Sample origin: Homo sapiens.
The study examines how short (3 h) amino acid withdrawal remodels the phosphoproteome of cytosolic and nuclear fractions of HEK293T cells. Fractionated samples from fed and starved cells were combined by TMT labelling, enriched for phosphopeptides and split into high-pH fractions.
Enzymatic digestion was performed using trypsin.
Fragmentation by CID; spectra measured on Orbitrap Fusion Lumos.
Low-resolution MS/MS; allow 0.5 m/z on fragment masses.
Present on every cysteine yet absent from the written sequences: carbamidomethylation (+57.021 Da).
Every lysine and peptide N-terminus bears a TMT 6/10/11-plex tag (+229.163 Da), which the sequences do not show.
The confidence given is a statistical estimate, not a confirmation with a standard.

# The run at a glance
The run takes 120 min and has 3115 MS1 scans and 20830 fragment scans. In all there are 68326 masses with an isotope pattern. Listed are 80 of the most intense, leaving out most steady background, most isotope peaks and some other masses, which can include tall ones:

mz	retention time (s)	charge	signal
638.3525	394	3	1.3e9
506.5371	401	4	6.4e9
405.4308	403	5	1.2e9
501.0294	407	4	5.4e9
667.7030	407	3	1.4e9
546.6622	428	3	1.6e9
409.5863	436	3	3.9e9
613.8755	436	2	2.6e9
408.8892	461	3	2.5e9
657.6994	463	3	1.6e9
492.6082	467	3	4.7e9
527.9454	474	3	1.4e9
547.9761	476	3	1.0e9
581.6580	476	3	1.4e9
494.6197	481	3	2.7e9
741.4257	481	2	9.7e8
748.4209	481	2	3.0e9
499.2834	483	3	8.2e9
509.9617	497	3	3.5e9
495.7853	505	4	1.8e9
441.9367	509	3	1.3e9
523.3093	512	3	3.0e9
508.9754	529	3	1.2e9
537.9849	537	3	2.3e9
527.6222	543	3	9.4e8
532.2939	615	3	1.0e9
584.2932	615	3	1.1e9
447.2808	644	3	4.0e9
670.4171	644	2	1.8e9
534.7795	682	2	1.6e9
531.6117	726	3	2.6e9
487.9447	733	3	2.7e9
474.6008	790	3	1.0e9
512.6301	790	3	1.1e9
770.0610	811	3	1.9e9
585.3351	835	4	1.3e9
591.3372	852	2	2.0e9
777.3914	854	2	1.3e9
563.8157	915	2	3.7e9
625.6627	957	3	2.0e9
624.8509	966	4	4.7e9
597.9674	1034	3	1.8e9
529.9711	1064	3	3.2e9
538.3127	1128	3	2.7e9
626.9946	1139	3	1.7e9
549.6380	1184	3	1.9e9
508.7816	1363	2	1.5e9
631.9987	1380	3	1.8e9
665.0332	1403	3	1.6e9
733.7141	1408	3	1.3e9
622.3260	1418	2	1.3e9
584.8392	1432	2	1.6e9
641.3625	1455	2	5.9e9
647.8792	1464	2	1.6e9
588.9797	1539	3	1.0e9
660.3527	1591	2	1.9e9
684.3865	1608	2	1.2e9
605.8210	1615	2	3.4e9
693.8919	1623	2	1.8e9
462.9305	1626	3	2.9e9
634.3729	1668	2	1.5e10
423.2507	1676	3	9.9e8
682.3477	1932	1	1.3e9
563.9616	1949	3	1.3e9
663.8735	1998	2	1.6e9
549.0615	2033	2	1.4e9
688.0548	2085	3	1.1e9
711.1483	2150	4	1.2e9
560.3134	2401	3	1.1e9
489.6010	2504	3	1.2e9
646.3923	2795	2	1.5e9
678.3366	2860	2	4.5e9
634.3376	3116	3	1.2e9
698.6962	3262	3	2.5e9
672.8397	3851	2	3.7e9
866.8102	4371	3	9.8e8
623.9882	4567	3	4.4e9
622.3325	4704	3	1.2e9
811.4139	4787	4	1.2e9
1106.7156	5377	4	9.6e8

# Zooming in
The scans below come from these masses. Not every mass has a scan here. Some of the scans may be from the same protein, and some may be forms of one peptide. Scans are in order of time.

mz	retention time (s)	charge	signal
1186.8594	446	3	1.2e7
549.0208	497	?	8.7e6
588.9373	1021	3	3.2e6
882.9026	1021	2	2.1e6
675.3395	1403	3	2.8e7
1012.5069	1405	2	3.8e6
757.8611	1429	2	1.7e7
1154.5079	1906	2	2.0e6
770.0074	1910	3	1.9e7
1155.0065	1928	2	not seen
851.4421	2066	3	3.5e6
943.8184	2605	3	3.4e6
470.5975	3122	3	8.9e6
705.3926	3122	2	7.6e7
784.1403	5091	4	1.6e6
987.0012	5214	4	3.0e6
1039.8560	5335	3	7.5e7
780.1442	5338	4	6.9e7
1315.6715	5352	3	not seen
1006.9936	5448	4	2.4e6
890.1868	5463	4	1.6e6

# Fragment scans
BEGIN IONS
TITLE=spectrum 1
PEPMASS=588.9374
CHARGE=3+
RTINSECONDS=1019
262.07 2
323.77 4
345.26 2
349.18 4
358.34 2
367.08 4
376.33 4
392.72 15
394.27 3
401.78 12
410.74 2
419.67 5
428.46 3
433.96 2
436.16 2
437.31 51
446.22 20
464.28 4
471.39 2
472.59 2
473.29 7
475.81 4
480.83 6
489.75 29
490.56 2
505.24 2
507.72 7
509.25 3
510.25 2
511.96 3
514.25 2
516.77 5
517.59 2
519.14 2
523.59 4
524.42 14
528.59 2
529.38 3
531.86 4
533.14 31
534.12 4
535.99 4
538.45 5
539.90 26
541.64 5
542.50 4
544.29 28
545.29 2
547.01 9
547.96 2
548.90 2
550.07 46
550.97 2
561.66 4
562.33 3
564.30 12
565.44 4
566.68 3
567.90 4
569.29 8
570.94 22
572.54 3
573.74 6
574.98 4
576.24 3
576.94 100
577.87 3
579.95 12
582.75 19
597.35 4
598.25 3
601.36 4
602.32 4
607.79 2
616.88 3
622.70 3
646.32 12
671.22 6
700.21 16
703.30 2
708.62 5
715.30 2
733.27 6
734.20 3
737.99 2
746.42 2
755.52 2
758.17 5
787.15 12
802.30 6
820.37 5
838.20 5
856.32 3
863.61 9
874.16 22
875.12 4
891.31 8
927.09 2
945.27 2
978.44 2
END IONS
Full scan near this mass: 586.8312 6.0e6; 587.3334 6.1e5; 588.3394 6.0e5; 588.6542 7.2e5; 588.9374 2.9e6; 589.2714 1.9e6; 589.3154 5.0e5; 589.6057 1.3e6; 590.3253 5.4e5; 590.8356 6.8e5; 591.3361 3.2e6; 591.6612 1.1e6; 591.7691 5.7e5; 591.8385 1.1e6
Ions assigned:
y2 +SR: 262.07
y4 +SS: 436.16
y5 +P: 533.14
y6 +S[+79.9663]: 700.21
y7 +S: 787.15
y8 +S: 874.16
y9 +A: 945.27
b4: 646.32
b5 +S: 733.27
b6 +S: 820.37
b7 +A: 891.31
b7++: 446.22
b8 +S: 978.44
b8++: 489.75
b5-H2O: 715.30
b6-H2O: 802.30
b9-H2O++: 524.42
b7-H2O++ or y8++: 437.31
p-H2O+++: 582.75
y5 13C: 534.12
b5 13C: 734.20
y8 13C: 875.12
What it could be:
1. VSMVSSASSS[+79.9663]PSSSR, probability 0.90
2. VSMVSSASS[+79.9663]SPSSSR, probability 0.10
Source protein: DNA-binding protein SATB2 (SATB2, Q9UPW6)

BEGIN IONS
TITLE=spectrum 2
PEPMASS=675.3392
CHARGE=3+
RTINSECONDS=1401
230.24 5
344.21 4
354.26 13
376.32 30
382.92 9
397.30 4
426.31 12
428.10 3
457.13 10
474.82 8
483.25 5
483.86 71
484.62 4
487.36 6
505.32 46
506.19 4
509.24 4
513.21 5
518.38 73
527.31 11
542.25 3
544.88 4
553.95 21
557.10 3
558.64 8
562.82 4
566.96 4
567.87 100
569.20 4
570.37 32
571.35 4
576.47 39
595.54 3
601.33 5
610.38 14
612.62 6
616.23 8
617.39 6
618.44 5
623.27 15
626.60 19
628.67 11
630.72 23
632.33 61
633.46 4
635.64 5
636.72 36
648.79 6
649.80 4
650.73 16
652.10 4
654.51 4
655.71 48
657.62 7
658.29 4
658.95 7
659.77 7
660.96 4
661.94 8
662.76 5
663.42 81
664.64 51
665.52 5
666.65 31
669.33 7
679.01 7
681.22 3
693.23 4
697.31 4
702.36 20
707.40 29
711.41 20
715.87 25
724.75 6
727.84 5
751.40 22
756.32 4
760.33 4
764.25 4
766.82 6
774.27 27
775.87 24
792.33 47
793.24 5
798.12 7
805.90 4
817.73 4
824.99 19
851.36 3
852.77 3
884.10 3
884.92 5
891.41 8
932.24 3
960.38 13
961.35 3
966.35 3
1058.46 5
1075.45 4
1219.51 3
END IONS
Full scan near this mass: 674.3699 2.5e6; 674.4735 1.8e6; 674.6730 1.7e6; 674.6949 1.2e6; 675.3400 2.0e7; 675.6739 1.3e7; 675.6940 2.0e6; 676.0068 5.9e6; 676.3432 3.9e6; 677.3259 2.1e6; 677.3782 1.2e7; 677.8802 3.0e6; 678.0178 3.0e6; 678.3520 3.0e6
Ions assigned:
y1 +K: 376.32
y2 +E: 505.32
y3 +A: 576.47
y4 +S: 663.42
y5 +E: 792.33
y6 +V: 891.41
y7 +S[+79.9663]: 1058.46
y9++ +SD: 630.72
y11++ +HG: 727.84
b1 +N: 344.21
b3 +II: 570.37
b4 +H: 707.40
b4++: 354.26
b5++ +G: 382.92
b6++ +S: 426.31
b7++ +D: 483.86
b12++: 760.33
b13++ +E: 824.99
y10-H3PO4++: 610.38
b7-H2O++: 474.82
b8-H3PO4++: 518.38
b10-H3PO4++: 632.33
b11-H2O++: 715.87
b12-H3PO4++: 711.41
b12-H2O++: 751.40
y10-NH3++ or y10-H2O++: 650.73
y2 13C: 506.19
b3 13C: 571.35
y5 13C: 793.24
What it could be:
1. NIIHGSDS[+79.9663]VESAEK, probability 0.98
Source protein: Nucleoside diphosphate kinase A (NME1, P15531)

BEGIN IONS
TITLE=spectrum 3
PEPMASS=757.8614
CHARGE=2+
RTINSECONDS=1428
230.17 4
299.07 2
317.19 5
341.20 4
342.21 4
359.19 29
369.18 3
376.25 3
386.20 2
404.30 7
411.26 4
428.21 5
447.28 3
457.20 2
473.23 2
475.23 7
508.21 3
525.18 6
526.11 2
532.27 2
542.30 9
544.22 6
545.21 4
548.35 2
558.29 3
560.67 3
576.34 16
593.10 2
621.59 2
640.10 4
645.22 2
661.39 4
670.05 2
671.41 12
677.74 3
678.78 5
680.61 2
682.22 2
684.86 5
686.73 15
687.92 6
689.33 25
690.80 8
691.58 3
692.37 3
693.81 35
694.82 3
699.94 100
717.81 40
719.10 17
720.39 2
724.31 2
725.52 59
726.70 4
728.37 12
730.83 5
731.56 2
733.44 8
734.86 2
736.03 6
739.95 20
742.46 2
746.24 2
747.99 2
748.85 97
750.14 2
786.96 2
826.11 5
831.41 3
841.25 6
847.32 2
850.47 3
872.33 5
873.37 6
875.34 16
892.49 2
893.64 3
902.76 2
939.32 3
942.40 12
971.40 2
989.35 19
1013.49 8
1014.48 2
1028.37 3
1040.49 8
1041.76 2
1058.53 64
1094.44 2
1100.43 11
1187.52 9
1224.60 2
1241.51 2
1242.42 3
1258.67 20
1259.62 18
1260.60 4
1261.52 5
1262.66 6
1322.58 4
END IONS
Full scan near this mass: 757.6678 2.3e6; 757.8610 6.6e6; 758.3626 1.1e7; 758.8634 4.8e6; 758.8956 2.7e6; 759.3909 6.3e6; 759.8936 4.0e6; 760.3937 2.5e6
Ions assigned:
y3 +PSR: 359.19
y5 +NS[+79.9663]: 640.10
y7 +LW: 939.32
y8 +T: 1040.49
b1 +S: 317.19
b2 +S: 404.30
b3 +A: 475.23
b4 +T: 576.34
b5 +L: 689.33
b6 +W: 875.34
b7 +N: 989.35
y3-H2O: 341.20
y4-H3PO4: 428.21
y4-H2O: 508.21
y5-H3PO4: 542.30
y6-H3PO4: 728.37
y7-H3PO4: 841.25
y8-H3PO4: 942.40
y9-H3PO4: 1013.49
y10-H3PO4: 1100.43
b4-H2O: 558.29
b5-H2O: 671.41
b8-H3PO4: 1058.53
b10-H3PO4: 1242.42
b10-H2O: 1322.58
a2: 376.25
a3: 447.28
a5: 661.39
p-H2O++: 748.85
y9-H3PO4 13C: 1014.48
What it could be:
1. SSATLWNS[+79.9663]PSR, probability 0.99
Source protein: MAP7 domain-containing protein 1 (MAP7D1, Q3KQU3)

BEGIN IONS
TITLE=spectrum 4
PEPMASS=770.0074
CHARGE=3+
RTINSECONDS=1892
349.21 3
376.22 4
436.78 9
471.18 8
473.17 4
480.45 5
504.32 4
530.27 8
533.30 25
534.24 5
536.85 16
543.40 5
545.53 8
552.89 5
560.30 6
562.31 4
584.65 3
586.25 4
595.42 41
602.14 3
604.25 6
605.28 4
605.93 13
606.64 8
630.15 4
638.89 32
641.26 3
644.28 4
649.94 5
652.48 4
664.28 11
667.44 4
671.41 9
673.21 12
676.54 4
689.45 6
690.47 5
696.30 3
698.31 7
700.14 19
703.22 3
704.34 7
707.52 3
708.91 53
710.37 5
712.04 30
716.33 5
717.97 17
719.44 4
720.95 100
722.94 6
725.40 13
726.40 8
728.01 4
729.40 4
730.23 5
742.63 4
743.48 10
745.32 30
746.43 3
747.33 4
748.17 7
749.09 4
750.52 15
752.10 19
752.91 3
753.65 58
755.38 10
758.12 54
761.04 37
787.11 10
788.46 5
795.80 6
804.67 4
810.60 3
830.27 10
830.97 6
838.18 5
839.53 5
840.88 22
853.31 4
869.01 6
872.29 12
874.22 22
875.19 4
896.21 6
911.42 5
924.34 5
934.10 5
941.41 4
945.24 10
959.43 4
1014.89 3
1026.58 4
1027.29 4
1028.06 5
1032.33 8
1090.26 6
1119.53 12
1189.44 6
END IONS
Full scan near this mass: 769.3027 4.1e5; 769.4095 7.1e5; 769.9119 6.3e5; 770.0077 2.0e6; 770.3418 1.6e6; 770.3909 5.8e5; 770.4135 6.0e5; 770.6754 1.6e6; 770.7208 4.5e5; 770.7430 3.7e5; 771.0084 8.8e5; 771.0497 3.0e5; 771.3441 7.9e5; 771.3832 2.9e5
Compared with scan 1, the neutral mass is about 543.21 Da heavier. Recurring here: scan 1's y5, y6, y7, y8 and y9. Shifted by that mass, divided by the ion's charge: scan 1's b4 to 1189.44 (b9 here), b7++ to 717.97 (b12++ here), b8++ to 761.04 (b13++ here).
Ions assigned:
y3 +SSR: 349.21
y5 +PS: 533.30
y6 +S[+79.9663]: 700.14
y7 +S: 787.11
y8 +S: 874.22
y9 +A: 945.24
y10 +S: 1032.33
y11 +S: 1119.53
b3 +SMN: 562.31
b6 +PNV: 872.29
b7 +S: 959.43
b9 +MV: 1189.44
b9++: 595.42
b10++ +S: 638.89
b12++ +SA: 717.97
b13++ +S: 761.04
y6-H3PO4: 602.14
b5-H2O: 755.38
b11-H2O++: 673.21
b12-H2O++: 708.91
a5: 745.32
y8 13C: 875.19
What it could be:
1. SMNPNVSMVSSASSS[+79.9663]PSSSR, probability 0.85
2. other, probability 0.15
Source protein: DNA-binding protein SATB2 (SATB2, Q9UPW6)

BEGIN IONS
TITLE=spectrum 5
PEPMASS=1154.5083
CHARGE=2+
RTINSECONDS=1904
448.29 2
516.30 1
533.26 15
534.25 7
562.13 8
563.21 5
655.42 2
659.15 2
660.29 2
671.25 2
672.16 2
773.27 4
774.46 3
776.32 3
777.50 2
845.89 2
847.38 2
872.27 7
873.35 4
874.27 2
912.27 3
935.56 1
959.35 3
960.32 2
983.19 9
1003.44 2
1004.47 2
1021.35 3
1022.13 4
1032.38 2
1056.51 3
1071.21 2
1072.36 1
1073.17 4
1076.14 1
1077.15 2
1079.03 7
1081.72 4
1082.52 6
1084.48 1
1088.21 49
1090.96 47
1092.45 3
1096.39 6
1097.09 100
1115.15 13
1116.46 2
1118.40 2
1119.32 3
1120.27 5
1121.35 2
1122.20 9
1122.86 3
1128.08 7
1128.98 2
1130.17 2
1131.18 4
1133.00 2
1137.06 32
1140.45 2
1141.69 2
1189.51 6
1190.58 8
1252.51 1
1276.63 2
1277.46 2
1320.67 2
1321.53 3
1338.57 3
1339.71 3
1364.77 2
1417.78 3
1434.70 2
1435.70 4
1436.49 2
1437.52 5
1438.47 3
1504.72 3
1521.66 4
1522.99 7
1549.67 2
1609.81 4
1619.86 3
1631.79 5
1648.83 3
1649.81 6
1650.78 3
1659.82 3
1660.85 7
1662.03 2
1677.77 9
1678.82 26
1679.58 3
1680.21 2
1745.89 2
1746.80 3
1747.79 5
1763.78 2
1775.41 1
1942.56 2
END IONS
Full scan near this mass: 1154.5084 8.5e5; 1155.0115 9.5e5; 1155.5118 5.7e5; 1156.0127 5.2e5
The same neutral mass as scan 4, at another charge and at about the same time. Recurring here: scan 4's b3, b6, b7, b9, y5, y10 and y11.
Ions assigned:
y5: 533.26
y10: 1032.38
y11 +S: 1119.32
y16: 1649.81
y17 +P: 1746.80
b3 +SMN: 562.13
b5 +PN: 773.27
b6 +V: 872.27
b7 +S: 959.35
b9 +MV: 1189.51
b10 +S: 1276.63
b12 +SA: 1434.70
b13 +S: 1521.66
y8-H3PO4: 776.32
y9-H3PO4: 847.38
y11-H3PO4: 1021.35
y14-H3PO4: 1338.57
y15-H3PO4: 1437.52
y17-H3PO4: 1648.83
b12-NH3: 1417.78
b13-NH3: 1504.72
b15-H3PO4: 1677.77
a15: 1747.79
b6 13C: 873.35
b7 13C: 960.32
b10 13C: 1277.46
y15-H3PO4 13C: 1438.47
y16 13C: 1650.78
What it could be:
1. SMNPNVSMVSSASSS[+79.9663]PSSSR, probability 0.85
2. SMNPNVSMVSSASS[+79.9663]SPSSSR, probability 0.10
Source protein: DNA-binding protein SATB2 (SATB2, Q9UPW6)

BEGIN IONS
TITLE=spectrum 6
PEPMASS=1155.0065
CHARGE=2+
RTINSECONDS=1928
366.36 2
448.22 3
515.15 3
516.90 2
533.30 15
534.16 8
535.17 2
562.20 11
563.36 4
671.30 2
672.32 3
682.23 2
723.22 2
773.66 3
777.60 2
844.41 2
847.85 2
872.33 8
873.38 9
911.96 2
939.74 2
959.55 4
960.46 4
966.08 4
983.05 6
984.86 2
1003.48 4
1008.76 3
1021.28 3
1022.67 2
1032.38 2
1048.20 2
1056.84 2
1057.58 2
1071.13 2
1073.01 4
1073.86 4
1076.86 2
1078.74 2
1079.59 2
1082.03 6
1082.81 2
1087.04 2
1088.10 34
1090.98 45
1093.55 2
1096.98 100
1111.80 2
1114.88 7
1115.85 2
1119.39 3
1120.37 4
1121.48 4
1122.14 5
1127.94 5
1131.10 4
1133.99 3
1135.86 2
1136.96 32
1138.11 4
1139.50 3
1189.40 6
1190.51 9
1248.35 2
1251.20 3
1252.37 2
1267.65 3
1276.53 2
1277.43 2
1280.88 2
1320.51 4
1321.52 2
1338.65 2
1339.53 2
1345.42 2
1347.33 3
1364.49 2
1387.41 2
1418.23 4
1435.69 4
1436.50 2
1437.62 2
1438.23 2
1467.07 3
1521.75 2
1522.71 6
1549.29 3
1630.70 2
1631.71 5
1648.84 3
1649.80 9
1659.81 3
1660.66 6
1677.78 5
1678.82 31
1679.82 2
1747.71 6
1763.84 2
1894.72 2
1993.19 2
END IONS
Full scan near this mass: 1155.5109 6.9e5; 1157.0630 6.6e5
Ions assigned:
y5: 533.30
y11: 1119.39
y16: 1649.80
b2 +SM: 448.22
b3 +N: 562.20
b6 +PNV: 872.33
b7 +S: 959.55
b9 +MV: 1189.40
b10 +S: 1276.53
b13 +SAS: 1521.75
y5-H2O: 515.15
y11-H3PO4: 1021.28
y12-H3PO4: 1120.37
y14-H3PO4: 1338.65
y15-H3PO4: 1437.62
y16-H2O: 1631.71
y17-H3PO4: 1648.84
b15-H3PO4: 1677.78
a15: 1747.71
b3 13C: 563.36
b10 13C: 1277.43
What it could be:
1. SMNPNVSMVSSASSS[+79.9663]PSSSR selected as M+1, probability 0.70
2. SMNPNVSMVSSASS[+79.9663]SPSSSR selected as M+1, probability 0.10
3. SMNPN[+0.9840]VSMVSSASS[+79.9663]SPSSSR, probability 0.05
4. other, probability 0.15
Source protein: DNA-binding protein SATB2 (SATB2, Q9UPW6)

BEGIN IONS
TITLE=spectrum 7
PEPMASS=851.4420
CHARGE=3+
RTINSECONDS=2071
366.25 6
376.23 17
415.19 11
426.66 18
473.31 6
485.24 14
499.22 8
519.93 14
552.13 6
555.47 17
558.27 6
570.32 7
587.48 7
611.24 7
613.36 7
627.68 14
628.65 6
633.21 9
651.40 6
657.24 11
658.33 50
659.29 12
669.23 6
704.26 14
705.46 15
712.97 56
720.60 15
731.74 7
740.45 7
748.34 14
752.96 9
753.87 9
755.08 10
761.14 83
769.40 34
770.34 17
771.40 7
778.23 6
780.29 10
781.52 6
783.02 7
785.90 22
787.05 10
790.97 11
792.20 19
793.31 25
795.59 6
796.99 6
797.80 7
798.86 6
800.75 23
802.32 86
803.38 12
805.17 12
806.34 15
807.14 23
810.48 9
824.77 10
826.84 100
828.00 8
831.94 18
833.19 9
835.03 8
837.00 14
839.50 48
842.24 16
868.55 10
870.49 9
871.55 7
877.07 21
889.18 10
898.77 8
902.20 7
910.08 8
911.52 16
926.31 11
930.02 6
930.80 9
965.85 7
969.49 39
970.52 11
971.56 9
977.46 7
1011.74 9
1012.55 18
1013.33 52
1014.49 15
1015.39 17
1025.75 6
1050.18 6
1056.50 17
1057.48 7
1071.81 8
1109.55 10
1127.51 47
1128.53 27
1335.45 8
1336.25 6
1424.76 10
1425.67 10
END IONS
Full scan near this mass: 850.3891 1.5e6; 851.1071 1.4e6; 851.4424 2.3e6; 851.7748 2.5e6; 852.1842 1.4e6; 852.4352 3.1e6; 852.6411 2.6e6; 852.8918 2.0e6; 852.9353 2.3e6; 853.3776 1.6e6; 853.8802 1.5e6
Ions assigned:
y1 +K: 376.23
y4 +PGQ: 658.33
y5 +T[+79.9663]: 839.50
y6 +S: 926.31
y7 +S: 1013.33
y11: 1424.76
y11++: 712.97
y12++ +A: 748.34
y15++ +AVS: 877.07
b2 +GQ: 415.19
b4 +PV: 611.24
b7 +STA: 870.49
b8 +V: 969.49
b9 +S: 1056.50
b10 +A: 1127.51
b13++ +PNT: 720.60
y9-H3PO4++: 558.27
b10-H2O: 1109.55
b14-H2O++: 761.14
b19-H2O++: 1015.39
y4 13C: 659.29
b8 13C: 970.52
b9 13C: 1057.48
b10 13C: 1128.53
y11 13C: 1425.67
What it could be:
1. GQPVSTAVSAPNTVSST[+79.9663]PGQK selected as M+1, probability 0.80
2. GQPVSTAVSAPNTVSS[+79.9663]TPGQK selected as M+1, probability 0.15
Source protein: Nucleosome-remodeling factor subunit BPTF (BPTF, Q12830)

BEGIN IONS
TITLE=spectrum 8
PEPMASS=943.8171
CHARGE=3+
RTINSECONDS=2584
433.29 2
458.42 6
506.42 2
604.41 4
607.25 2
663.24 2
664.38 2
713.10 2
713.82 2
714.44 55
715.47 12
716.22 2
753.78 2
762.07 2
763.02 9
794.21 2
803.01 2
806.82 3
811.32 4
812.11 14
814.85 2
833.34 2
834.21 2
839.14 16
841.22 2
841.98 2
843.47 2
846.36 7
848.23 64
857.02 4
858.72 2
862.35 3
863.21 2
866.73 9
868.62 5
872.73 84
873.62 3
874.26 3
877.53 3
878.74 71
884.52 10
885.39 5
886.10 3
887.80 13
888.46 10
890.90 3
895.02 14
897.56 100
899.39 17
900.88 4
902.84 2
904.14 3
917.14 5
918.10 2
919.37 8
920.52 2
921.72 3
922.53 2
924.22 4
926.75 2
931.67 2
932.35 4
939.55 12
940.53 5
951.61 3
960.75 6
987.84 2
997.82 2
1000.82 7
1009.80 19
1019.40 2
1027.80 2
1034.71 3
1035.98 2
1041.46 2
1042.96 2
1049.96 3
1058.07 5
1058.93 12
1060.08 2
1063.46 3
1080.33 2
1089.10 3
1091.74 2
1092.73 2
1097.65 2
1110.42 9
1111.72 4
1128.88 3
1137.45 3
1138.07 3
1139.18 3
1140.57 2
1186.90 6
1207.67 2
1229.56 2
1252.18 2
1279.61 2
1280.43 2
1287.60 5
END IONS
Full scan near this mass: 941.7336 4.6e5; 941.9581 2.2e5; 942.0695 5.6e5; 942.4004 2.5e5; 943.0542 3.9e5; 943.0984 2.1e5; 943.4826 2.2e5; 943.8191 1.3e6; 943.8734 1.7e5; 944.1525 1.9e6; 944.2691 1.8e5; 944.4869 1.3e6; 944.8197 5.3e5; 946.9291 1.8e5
Ions assigned:
y5: 714.44
y7 +PQ: 939.55
y12++: 895.02
y13++ +L: 951.61
b2 +LD: 458.42
b11++: 812.11
b9-H3PO4: 1110.42
b11-H3PO4++: 763.02
b15-H3PO4++: 1009.80
b16-H3PO4++: 1058.07
y5 13C: 715.47
y7 13C: 940.53
What it could be:
1. LDTGPQSLS[+79.9663]GKST[+79.9663]PQPPSGK, probability 0.85
2. other, probability 0.15
Source protein: General transcription factor IIF subunit 1 (GTF2F1, P35269)

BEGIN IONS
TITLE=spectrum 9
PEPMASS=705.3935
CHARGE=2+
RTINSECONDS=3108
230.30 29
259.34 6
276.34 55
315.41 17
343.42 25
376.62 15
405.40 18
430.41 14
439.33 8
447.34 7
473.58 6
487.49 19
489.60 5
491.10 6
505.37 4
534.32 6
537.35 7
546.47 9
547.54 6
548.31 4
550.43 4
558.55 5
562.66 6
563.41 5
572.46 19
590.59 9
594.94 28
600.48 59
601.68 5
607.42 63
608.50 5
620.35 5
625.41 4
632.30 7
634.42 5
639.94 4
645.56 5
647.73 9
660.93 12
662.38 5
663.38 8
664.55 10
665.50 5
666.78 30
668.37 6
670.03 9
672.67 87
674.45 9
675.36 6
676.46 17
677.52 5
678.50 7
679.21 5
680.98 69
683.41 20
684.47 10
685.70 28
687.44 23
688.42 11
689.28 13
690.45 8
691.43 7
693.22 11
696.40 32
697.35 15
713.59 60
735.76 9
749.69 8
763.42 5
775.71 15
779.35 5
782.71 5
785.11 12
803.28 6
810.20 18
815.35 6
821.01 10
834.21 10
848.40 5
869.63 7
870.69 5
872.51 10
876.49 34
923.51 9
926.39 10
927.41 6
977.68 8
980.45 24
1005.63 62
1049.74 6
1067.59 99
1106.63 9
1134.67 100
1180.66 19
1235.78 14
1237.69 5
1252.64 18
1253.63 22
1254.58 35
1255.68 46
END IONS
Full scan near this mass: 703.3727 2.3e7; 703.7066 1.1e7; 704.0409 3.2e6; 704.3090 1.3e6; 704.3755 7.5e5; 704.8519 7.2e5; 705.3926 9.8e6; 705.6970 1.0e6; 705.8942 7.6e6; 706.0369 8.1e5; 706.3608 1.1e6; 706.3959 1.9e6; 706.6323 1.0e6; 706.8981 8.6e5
Ions assigned:
y2 +TR: 276.34
y3 +E: 405.40
y4 +E: 534.32
y7 +LIY: 923.51
y8 +G: 980.45
y9 +S: 1067.59
b1 +I: 343.42
b2 +S: 430.41
b3 +G: 487.49
b4 +L: 600.48
b5 +I: 713.59
b6 +Y: 876.49
b7 +E: 1005.63
b8 +E: 1134.67
b9 +T: 1235.78
a1: 315.41
a4: 572.46
a7: 977.68
p-H2O++: 696.40
What it could be:
1. ISGLIYEETR, probability 0.99
Source protein: Histone H4 (H4C1, P62805)

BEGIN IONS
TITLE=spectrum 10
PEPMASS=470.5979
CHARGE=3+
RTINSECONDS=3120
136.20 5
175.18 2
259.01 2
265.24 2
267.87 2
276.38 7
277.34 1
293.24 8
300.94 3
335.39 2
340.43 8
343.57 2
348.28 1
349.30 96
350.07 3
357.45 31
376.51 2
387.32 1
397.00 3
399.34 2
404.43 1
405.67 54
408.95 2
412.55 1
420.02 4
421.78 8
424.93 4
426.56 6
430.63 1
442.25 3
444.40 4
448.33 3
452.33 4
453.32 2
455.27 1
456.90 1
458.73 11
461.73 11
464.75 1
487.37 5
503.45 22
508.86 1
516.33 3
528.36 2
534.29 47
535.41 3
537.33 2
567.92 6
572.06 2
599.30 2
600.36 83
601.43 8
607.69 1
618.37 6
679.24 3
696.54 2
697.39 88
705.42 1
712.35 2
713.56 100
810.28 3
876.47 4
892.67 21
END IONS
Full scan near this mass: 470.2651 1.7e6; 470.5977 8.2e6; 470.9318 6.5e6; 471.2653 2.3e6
Same neutral mass as scan 9, at another charge and at about the same time. The peaks in common include scan 9's b3, b4, b5, b6, y2 and y4.
Ions assigned:
y2 +TR: 276.38
y4 +EE: 534.29
y5 +Y: 697.39
y5++: 349.30
y6++ +I: 405.67
b3 +ISG: 487.37
b4 +L: 600.36
b5 +I: 713.56
b5++: 357.45
b6 +Y: 876.47
b7++ +E: 503.45
b8++ +E: 567.92
b9++ +T: 618.37
y4-H2O: 516.33
Y immonium: 136.20
y4 13C: 535.41
b4 13C: 601.43
What it could be:
1. ISGLIYEETR, probability 0.99
Source protein: Histone H4 (H4C1, P62805)

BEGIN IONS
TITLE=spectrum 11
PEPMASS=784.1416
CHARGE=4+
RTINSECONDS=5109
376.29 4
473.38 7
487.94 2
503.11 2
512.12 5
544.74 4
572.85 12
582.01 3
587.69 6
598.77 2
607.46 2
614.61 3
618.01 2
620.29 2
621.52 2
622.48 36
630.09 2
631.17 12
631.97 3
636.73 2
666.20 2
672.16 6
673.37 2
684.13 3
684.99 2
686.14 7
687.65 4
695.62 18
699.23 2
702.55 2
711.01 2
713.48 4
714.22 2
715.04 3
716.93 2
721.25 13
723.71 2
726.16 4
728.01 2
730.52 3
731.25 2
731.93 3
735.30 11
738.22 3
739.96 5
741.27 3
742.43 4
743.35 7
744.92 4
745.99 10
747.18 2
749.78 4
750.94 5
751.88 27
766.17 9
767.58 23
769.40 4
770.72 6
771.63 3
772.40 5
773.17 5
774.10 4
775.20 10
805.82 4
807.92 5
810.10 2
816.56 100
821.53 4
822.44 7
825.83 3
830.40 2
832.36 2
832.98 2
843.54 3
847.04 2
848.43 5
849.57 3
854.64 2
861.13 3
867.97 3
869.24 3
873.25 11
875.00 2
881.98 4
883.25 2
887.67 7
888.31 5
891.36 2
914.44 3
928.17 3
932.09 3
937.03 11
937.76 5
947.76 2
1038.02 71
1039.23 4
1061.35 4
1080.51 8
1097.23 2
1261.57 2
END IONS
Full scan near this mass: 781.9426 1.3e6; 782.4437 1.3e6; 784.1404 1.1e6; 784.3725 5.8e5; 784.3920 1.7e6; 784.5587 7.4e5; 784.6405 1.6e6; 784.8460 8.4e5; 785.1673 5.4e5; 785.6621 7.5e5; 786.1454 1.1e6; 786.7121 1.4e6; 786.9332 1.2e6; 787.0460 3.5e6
Ions assigned:
y1 +K: 376.29
y3 +PM[+15.9949]: 620.29
y5 +IT[+79.9663]: 914.44
y12++: 816.56
y13++ +I: 873.25
y14++ +Q: 937.03
b2 +NE: 473.38
b9: 1261.57
b10++ +Q: 695.62
b11++ +I: 751.88
y12-H3PO4++ or y11++: 767.58
What it could be:
1. NENPVDYTVQIPPSTTYAIT[+79.9663]PM[+15.9949]K, probability 0.35
2. NENPVDYTVQIPPS[+79.9663]TTYAITPM[+15.9949]K, probability 0.25
3. NENPVDYTVQIPPSTT[+79.9663]YAITPM[+15.9949]K, probability 0.15
4. NENPVDYTVQIPPST[+79.9663]TYAITPM[+15.9949]K, probability 0.10
Source protein: Interleukin enhancer-binding factor 3 (ILF3, Q12906)

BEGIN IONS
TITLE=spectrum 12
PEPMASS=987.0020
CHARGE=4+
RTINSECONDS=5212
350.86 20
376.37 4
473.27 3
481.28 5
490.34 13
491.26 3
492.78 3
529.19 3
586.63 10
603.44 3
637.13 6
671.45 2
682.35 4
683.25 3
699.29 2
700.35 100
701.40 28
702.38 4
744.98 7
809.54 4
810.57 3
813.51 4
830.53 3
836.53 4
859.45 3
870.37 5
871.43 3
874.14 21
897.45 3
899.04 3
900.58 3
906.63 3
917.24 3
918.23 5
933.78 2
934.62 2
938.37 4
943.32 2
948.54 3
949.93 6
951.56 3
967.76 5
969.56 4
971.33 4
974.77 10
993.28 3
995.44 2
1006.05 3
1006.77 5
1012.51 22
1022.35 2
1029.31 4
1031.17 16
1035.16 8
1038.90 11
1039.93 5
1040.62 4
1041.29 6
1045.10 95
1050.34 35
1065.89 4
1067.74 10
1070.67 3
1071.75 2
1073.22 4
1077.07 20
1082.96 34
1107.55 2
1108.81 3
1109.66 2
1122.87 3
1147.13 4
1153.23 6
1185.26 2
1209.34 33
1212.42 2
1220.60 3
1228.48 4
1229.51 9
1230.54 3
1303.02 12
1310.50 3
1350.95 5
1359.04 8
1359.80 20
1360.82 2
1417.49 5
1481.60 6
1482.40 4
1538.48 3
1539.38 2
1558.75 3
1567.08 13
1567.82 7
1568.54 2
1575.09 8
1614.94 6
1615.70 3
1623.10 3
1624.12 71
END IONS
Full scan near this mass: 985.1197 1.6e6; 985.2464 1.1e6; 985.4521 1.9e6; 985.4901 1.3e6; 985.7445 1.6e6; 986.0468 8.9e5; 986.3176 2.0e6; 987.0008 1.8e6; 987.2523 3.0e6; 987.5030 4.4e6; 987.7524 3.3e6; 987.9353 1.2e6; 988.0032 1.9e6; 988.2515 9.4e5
Ions assigned:
y1 +K: 376.37
y2 +N: 490.34
y3 +I: 603.44
y4 +P: 700.35
y4++: 350.86
y5 +L: 813.51
y6 +G: 870.37
y9 +DEN: 1228.48
b7++: 586.63
b9 +TS: 1359.80
b12++ +EEE: 874.14
b14++ +SN: 974.77
b15++ +L: 1031.17
b19++: 1303.02
b20++ +I: 1359.04
b24++: 1567.08
b6-H2O: 1040.62
y19++ or b18++: 1229.51
y2 13C: 491.26
y4 13C: 701.40
y6 13C: 871.43
b9 13C: 1360.82
What it could be:
1. KVTSSPITSEEESNLS[+79.9663]NDFIDENGLPINK, probability 0.80
2. KVTSSPITSEEES[+79.9663]NLSNDFIDENGLPINK, probability 0.15
Source protein: Nucleosome-remodeling factor subunit BPTF (BPTF, Q12830)

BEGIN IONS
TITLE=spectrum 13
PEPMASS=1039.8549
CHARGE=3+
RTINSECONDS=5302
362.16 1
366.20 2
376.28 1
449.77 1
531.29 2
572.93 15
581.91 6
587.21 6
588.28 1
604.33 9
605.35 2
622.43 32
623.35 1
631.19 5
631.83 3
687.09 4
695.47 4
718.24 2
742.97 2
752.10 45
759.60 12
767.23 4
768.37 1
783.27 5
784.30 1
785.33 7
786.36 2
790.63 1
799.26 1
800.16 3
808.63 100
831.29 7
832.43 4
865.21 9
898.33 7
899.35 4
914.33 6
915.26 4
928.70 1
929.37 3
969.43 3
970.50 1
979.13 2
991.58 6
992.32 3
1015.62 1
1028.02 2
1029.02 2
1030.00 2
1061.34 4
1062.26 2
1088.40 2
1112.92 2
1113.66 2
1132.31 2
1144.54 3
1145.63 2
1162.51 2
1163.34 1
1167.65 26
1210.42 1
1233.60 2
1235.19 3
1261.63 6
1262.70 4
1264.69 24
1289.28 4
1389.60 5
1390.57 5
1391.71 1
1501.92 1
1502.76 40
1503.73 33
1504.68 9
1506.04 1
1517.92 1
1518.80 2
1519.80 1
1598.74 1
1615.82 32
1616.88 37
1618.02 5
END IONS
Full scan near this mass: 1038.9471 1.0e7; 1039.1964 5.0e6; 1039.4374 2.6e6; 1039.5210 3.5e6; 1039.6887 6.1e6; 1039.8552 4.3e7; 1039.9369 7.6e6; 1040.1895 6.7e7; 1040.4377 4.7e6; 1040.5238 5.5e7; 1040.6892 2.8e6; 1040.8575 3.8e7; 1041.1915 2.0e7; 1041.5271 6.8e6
Ions assigned:
y3 +PMK: 604.33
y4 +T[+79.9663]: 785.33
y6 +AI: 969.43
y12: 1615.82
y12++: 808.63
y13++ +I: 865.21
b3 +NEN: 587.21
b5 +PV: 783.27
b8 +DYT: 1162.51
b9 +V: 1261.63
b10 +Q: 1389.60
b11 +I: 1502.76
b11++: 752.10
b8-H2O: 1144.54
b8-H2O++: 572.93
y12-H3PO4++ or y11++: 759.60
b3 13C: 588.28
y3 13C: 605.35
b5 13C: 784.30
y4 13C: 786.36
y6 13C: 970.50
b8-H2O 13C: 1145.63
b8 13C: 1163.34
b9 13C: 1262.70
b10 13C: 1390.57
b11 13C: 1503.73
y12 13C: 1616.88
What it could be:
1. NENPVDYTVQIPPSTTYAIT[+79.9663]PMK, probability 0.99
Source protein: Interleukin enhancer-binding factor 3 (ILF3, Q12906)

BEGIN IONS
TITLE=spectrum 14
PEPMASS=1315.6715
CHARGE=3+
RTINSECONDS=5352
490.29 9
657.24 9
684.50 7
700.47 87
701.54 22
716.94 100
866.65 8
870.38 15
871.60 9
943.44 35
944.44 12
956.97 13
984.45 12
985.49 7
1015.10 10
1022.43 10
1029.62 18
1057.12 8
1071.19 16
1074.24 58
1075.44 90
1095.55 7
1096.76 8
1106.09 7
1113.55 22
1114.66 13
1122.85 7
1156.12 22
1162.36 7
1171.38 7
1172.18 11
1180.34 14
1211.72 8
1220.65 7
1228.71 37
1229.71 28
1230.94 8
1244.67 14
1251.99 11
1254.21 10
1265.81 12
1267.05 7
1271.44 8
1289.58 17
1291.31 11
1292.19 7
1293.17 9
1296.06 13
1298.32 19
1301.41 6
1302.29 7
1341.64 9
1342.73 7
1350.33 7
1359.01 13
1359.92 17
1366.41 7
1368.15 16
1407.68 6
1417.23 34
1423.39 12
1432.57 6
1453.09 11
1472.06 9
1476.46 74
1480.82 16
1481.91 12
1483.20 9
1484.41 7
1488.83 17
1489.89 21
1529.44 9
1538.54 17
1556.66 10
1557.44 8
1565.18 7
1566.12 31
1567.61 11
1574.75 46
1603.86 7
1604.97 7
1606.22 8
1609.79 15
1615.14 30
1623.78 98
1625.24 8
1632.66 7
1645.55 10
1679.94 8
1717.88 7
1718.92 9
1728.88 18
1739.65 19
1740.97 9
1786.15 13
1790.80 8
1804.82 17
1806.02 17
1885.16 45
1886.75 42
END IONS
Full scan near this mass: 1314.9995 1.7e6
Ions assigned:
y2 +NK: 490.29
y4 +PI: 700.47
y8: 1113.55
y9 +D: 1228.71
y10 +I: 1341.64
y12 +DF: 1603.86
y13 +N: 1717.88
y14 +S: 1804.82
y28++: 1679.94
b9: 1359.92
b15++: 1071.19
b23++: 1538.54
y8-H2O: 1095.55
b17-H3PO4++: 1122.85
b20-H2O++: 1350.33
b21-H3PO4++: 1368.15
b21-H2O++: 1407.68
b22-H3PO4++: 1432.57
b23-H2O++: 1529.44
b25-H3PO4++: 1574.75
a12: 1718.92
b18-H3PO4++ or y19-H3PO4++: 1180.34
y11 or b10: 1488.83
y4 13C: 701.54
y9 13C: 1229.71
y12 13C: 1604.97
y14 13C: 1806.02
What it could be:
1. KVTSSPITSEEES[+79.9663]NLSNDFIDENGLPINK, probability 0.35
2. KVTSS[+79.9663]PITSEEESNLSNDFIDENGLPINK, probability 0.30
3. KVTSSPITS[+79.9663]EEESNLSNDFIDENGLPINK, probability 0.10
4. KVTS[+79.9663]SPITSEEESNLSNDFIDENGLPINK, probability 0.10
5. other, probability 0.15
Source protein: Nucleosome-remodeling factor subunit BPTF (BPTF, Q12830)

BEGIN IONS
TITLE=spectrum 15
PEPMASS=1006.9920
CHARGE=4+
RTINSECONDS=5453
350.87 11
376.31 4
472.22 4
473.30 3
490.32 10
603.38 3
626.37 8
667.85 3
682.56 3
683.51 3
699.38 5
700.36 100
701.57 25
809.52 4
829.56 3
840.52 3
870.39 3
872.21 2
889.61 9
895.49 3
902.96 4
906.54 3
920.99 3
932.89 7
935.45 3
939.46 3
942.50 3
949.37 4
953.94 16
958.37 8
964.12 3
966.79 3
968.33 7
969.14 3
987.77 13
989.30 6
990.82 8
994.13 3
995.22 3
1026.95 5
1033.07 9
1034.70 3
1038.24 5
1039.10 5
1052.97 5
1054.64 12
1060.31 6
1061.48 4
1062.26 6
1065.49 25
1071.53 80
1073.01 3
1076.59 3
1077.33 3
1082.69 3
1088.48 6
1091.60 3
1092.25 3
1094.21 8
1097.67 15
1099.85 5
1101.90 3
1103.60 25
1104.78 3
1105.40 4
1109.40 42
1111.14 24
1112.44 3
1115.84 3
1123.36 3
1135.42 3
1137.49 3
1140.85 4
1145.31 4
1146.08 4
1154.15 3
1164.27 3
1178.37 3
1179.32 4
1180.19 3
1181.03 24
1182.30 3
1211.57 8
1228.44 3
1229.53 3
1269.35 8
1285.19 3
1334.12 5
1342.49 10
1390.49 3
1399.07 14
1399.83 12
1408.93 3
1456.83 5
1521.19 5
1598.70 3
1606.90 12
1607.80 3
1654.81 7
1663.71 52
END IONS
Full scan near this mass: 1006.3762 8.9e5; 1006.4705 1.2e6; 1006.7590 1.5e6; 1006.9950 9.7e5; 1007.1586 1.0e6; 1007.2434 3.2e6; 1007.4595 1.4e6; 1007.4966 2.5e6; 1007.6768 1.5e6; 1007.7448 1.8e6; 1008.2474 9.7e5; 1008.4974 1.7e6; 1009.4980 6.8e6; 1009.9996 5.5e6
Ions assigned:
y1 +K: 376.31
y2 +N: 490.32
y3 +I: 603.38
y4 +P: 700.36
y4++: 350.87
y14++: 902.96
b7++: 626.37
b11++: 889.61
b12++ +E: 953.94
b14++ +SN: 1054.64
b15++ +L: 1111.14
b19++: 1342.49
b20++ +I: 1399.07
b21++ +D: 1456.83
b22++ +E: 1521.19
b24++ +NG: 1606.90
b25++ +L: 1663.71
b8-H3PO4++: 667.85
b11-H3PO4++: 840.52
b15-H3PO4++: 1062.26
What it could be:
1. KVTSS[+79.9663]PIT[+79.9663]SEEESNLSNDFIDENGLPINK, probability 0.35
2. KVTSS[+79.9663]PITS[+79.9663]EEESNLSNDFIDENGLPINK, probability 0.25
3. KVTS[+79.9663]S[+79.9663]PITSEEESNLSNDFIDENGLPINK, probability 0.10
4. KVTS[+79.9663]SPIT[+79.9663]SEEESNLSNDFIDENGLPINK, probability 0.10
5. other, probability 0.20
Source protein: Nucleosome-remodeling factor subunit BPTF (BPTF, Q12830), if the peptide is right

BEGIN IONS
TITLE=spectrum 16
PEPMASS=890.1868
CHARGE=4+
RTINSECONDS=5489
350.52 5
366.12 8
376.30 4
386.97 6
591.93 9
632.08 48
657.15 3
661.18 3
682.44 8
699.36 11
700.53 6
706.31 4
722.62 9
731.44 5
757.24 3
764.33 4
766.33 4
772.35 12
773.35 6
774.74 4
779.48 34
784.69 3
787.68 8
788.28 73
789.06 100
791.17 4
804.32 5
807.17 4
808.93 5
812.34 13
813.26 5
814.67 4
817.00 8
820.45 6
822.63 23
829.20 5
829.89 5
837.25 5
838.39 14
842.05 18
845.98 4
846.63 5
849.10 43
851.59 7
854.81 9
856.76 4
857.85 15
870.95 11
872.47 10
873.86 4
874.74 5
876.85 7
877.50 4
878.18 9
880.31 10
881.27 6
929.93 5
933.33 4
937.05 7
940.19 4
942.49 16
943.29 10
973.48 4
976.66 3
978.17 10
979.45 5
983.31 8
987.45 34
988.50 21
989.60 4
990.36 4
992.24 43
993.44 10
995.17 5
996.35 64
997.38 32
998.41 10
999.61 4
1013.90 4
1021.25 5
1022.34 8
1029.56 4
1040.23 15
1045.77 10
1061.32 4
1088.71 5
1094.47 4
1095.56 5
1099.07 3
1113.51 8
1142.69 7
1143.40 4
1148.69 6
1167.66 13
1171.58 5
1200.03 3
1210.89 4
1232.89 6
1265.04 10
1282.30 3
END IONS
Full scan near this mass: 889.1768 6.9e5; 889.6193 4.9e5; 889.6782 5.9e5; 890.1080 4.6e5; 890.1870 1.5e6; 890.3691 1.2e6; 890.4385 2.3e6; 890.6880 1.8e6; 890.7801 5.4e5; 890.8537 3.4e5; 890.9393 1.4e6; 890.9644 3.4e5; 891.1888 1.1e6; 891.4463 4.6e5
Ions assigned:
y1 +K: 376.30
y5: 772.35
y9++: 591.93
y12++ +PDT[+79.9663]: 788.28
y15++ +ALV: 929.93
y16++ +S: 973.48
b6: 812.34
b8 +PS: 996.35
b17++: 942.49
b18++ +V: 992.24
y13-H3PO4++: 789.06
y5 13C: 773.35
b6 13C: 813.26
b8 13C: 997.38
What it could be:
1. PSPEGDPSPPPPPMSALVPDT[+79.9663]PPDTPPAMK, probability 0.65
2. PSPEGDPSPPPPPMSALVPDTPPDT[+79.9663]PPAMK, probability 0.25
Source protein: MAP7 domain-containing protein 1 (MAP7D1, Q3KQU3)

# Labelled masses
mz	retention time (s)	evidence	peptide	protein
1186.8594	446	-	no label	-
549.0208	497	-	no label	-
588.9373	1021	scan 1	VSMVSSASSS[+79.9663]PSSSR (site uncertain)	SATB2
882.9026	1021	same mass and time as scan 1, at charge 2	VSMVSSASSS[+79.9663]PSSSR (site uncertain)	SATB2
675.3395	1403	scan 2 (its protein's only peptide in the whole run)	NIIHGSDS[+79.9663]VESAEK	NME1 (rests on one peptide)
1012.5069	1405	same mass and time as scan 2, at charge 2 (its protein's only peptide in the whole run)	NIIHGSDS[+79.9663]VESAEK	NME1 (rests on one peptide)
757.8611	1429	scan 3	SSATLWNS[+79.9663]PSR	MAP7D1
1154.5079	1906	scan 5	SMNPNVSMVSSASSS[+79.9663]PSSSR (site uncertain)	SATB2
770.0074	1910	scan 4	SMNPNVSMVSSASSS[+79.9663]PSSSR	SATB2
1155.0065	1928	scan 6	SMNPNVSMVSSASSS[+79.9663]PSSSR selected as M+1 (modification uncertain)	SATB2
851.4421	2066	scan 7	GQPVSTAVSAPNTVSST[+79.9663]PGQK selected as M+1 (site uncertain)	BPTF
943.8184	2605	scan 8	LDTGPQSLS[+79.9663]GKST[+79.9663]PQPPSGK	GTF2F1
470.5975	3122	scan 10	ISGLIYEETR	H4C1
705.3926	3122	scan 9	ISGLIYEETR	H4C1
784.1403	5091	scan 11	NENPVDYTVQIPPSTTYAIT[+79.9663]PM[+15.9949]K (site uncertain)	ILF3
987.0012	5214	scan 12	KVTSSPITSEEESNLS[+79.9663]NDFIDENGLPINK (site uncertain)	BPTF
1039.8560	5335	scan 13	NENPVDYTVQIPPSTTYAIT[+79.9663]PMK	ILF3
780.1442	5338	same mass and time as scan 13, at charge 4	NENPVDYTVQIPPSTTYAIT[+79.9663]PMK	ILF3
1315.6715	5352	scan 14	KVTSSPITSEEES[+79.9663]NLSNDFIDENGLPINK (site uncertain)	BPTF
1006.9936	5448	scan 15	KVTSS[+79.9663]PIT[+79.9663]SEEESNLSNDFIDENGLPINK (only a guess)	BPTF, if the peptide is right
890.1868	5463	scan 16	PSPEGDPSPPPPPMSALVPDT[+79.9663]PPDTPPAMK (site uncertain)	MAP7D1

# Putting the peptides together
- Scans 1, 4, 5 and 6: 2 peptides of DNA-binding protein SATB2 (SATB2, Q9UPW6). These scans cover residues 440-459 of its 733 residues.
- Scans 3 and 16: 2 peptides of MAP7 domain-containing protein 1 (MAP7D1, Q3KQU3). These scans cover residues 27-56 and 273-283 of its 841 residues.
- Scans 7, 12 and 14: 2 peptides of Nucleosome-remodeling factor subunit BPTF (BPTF, Q12830). These scans cover residues 1669-1697 and 2225-2245 of its 3046 residues. Scan 15 may belong here too.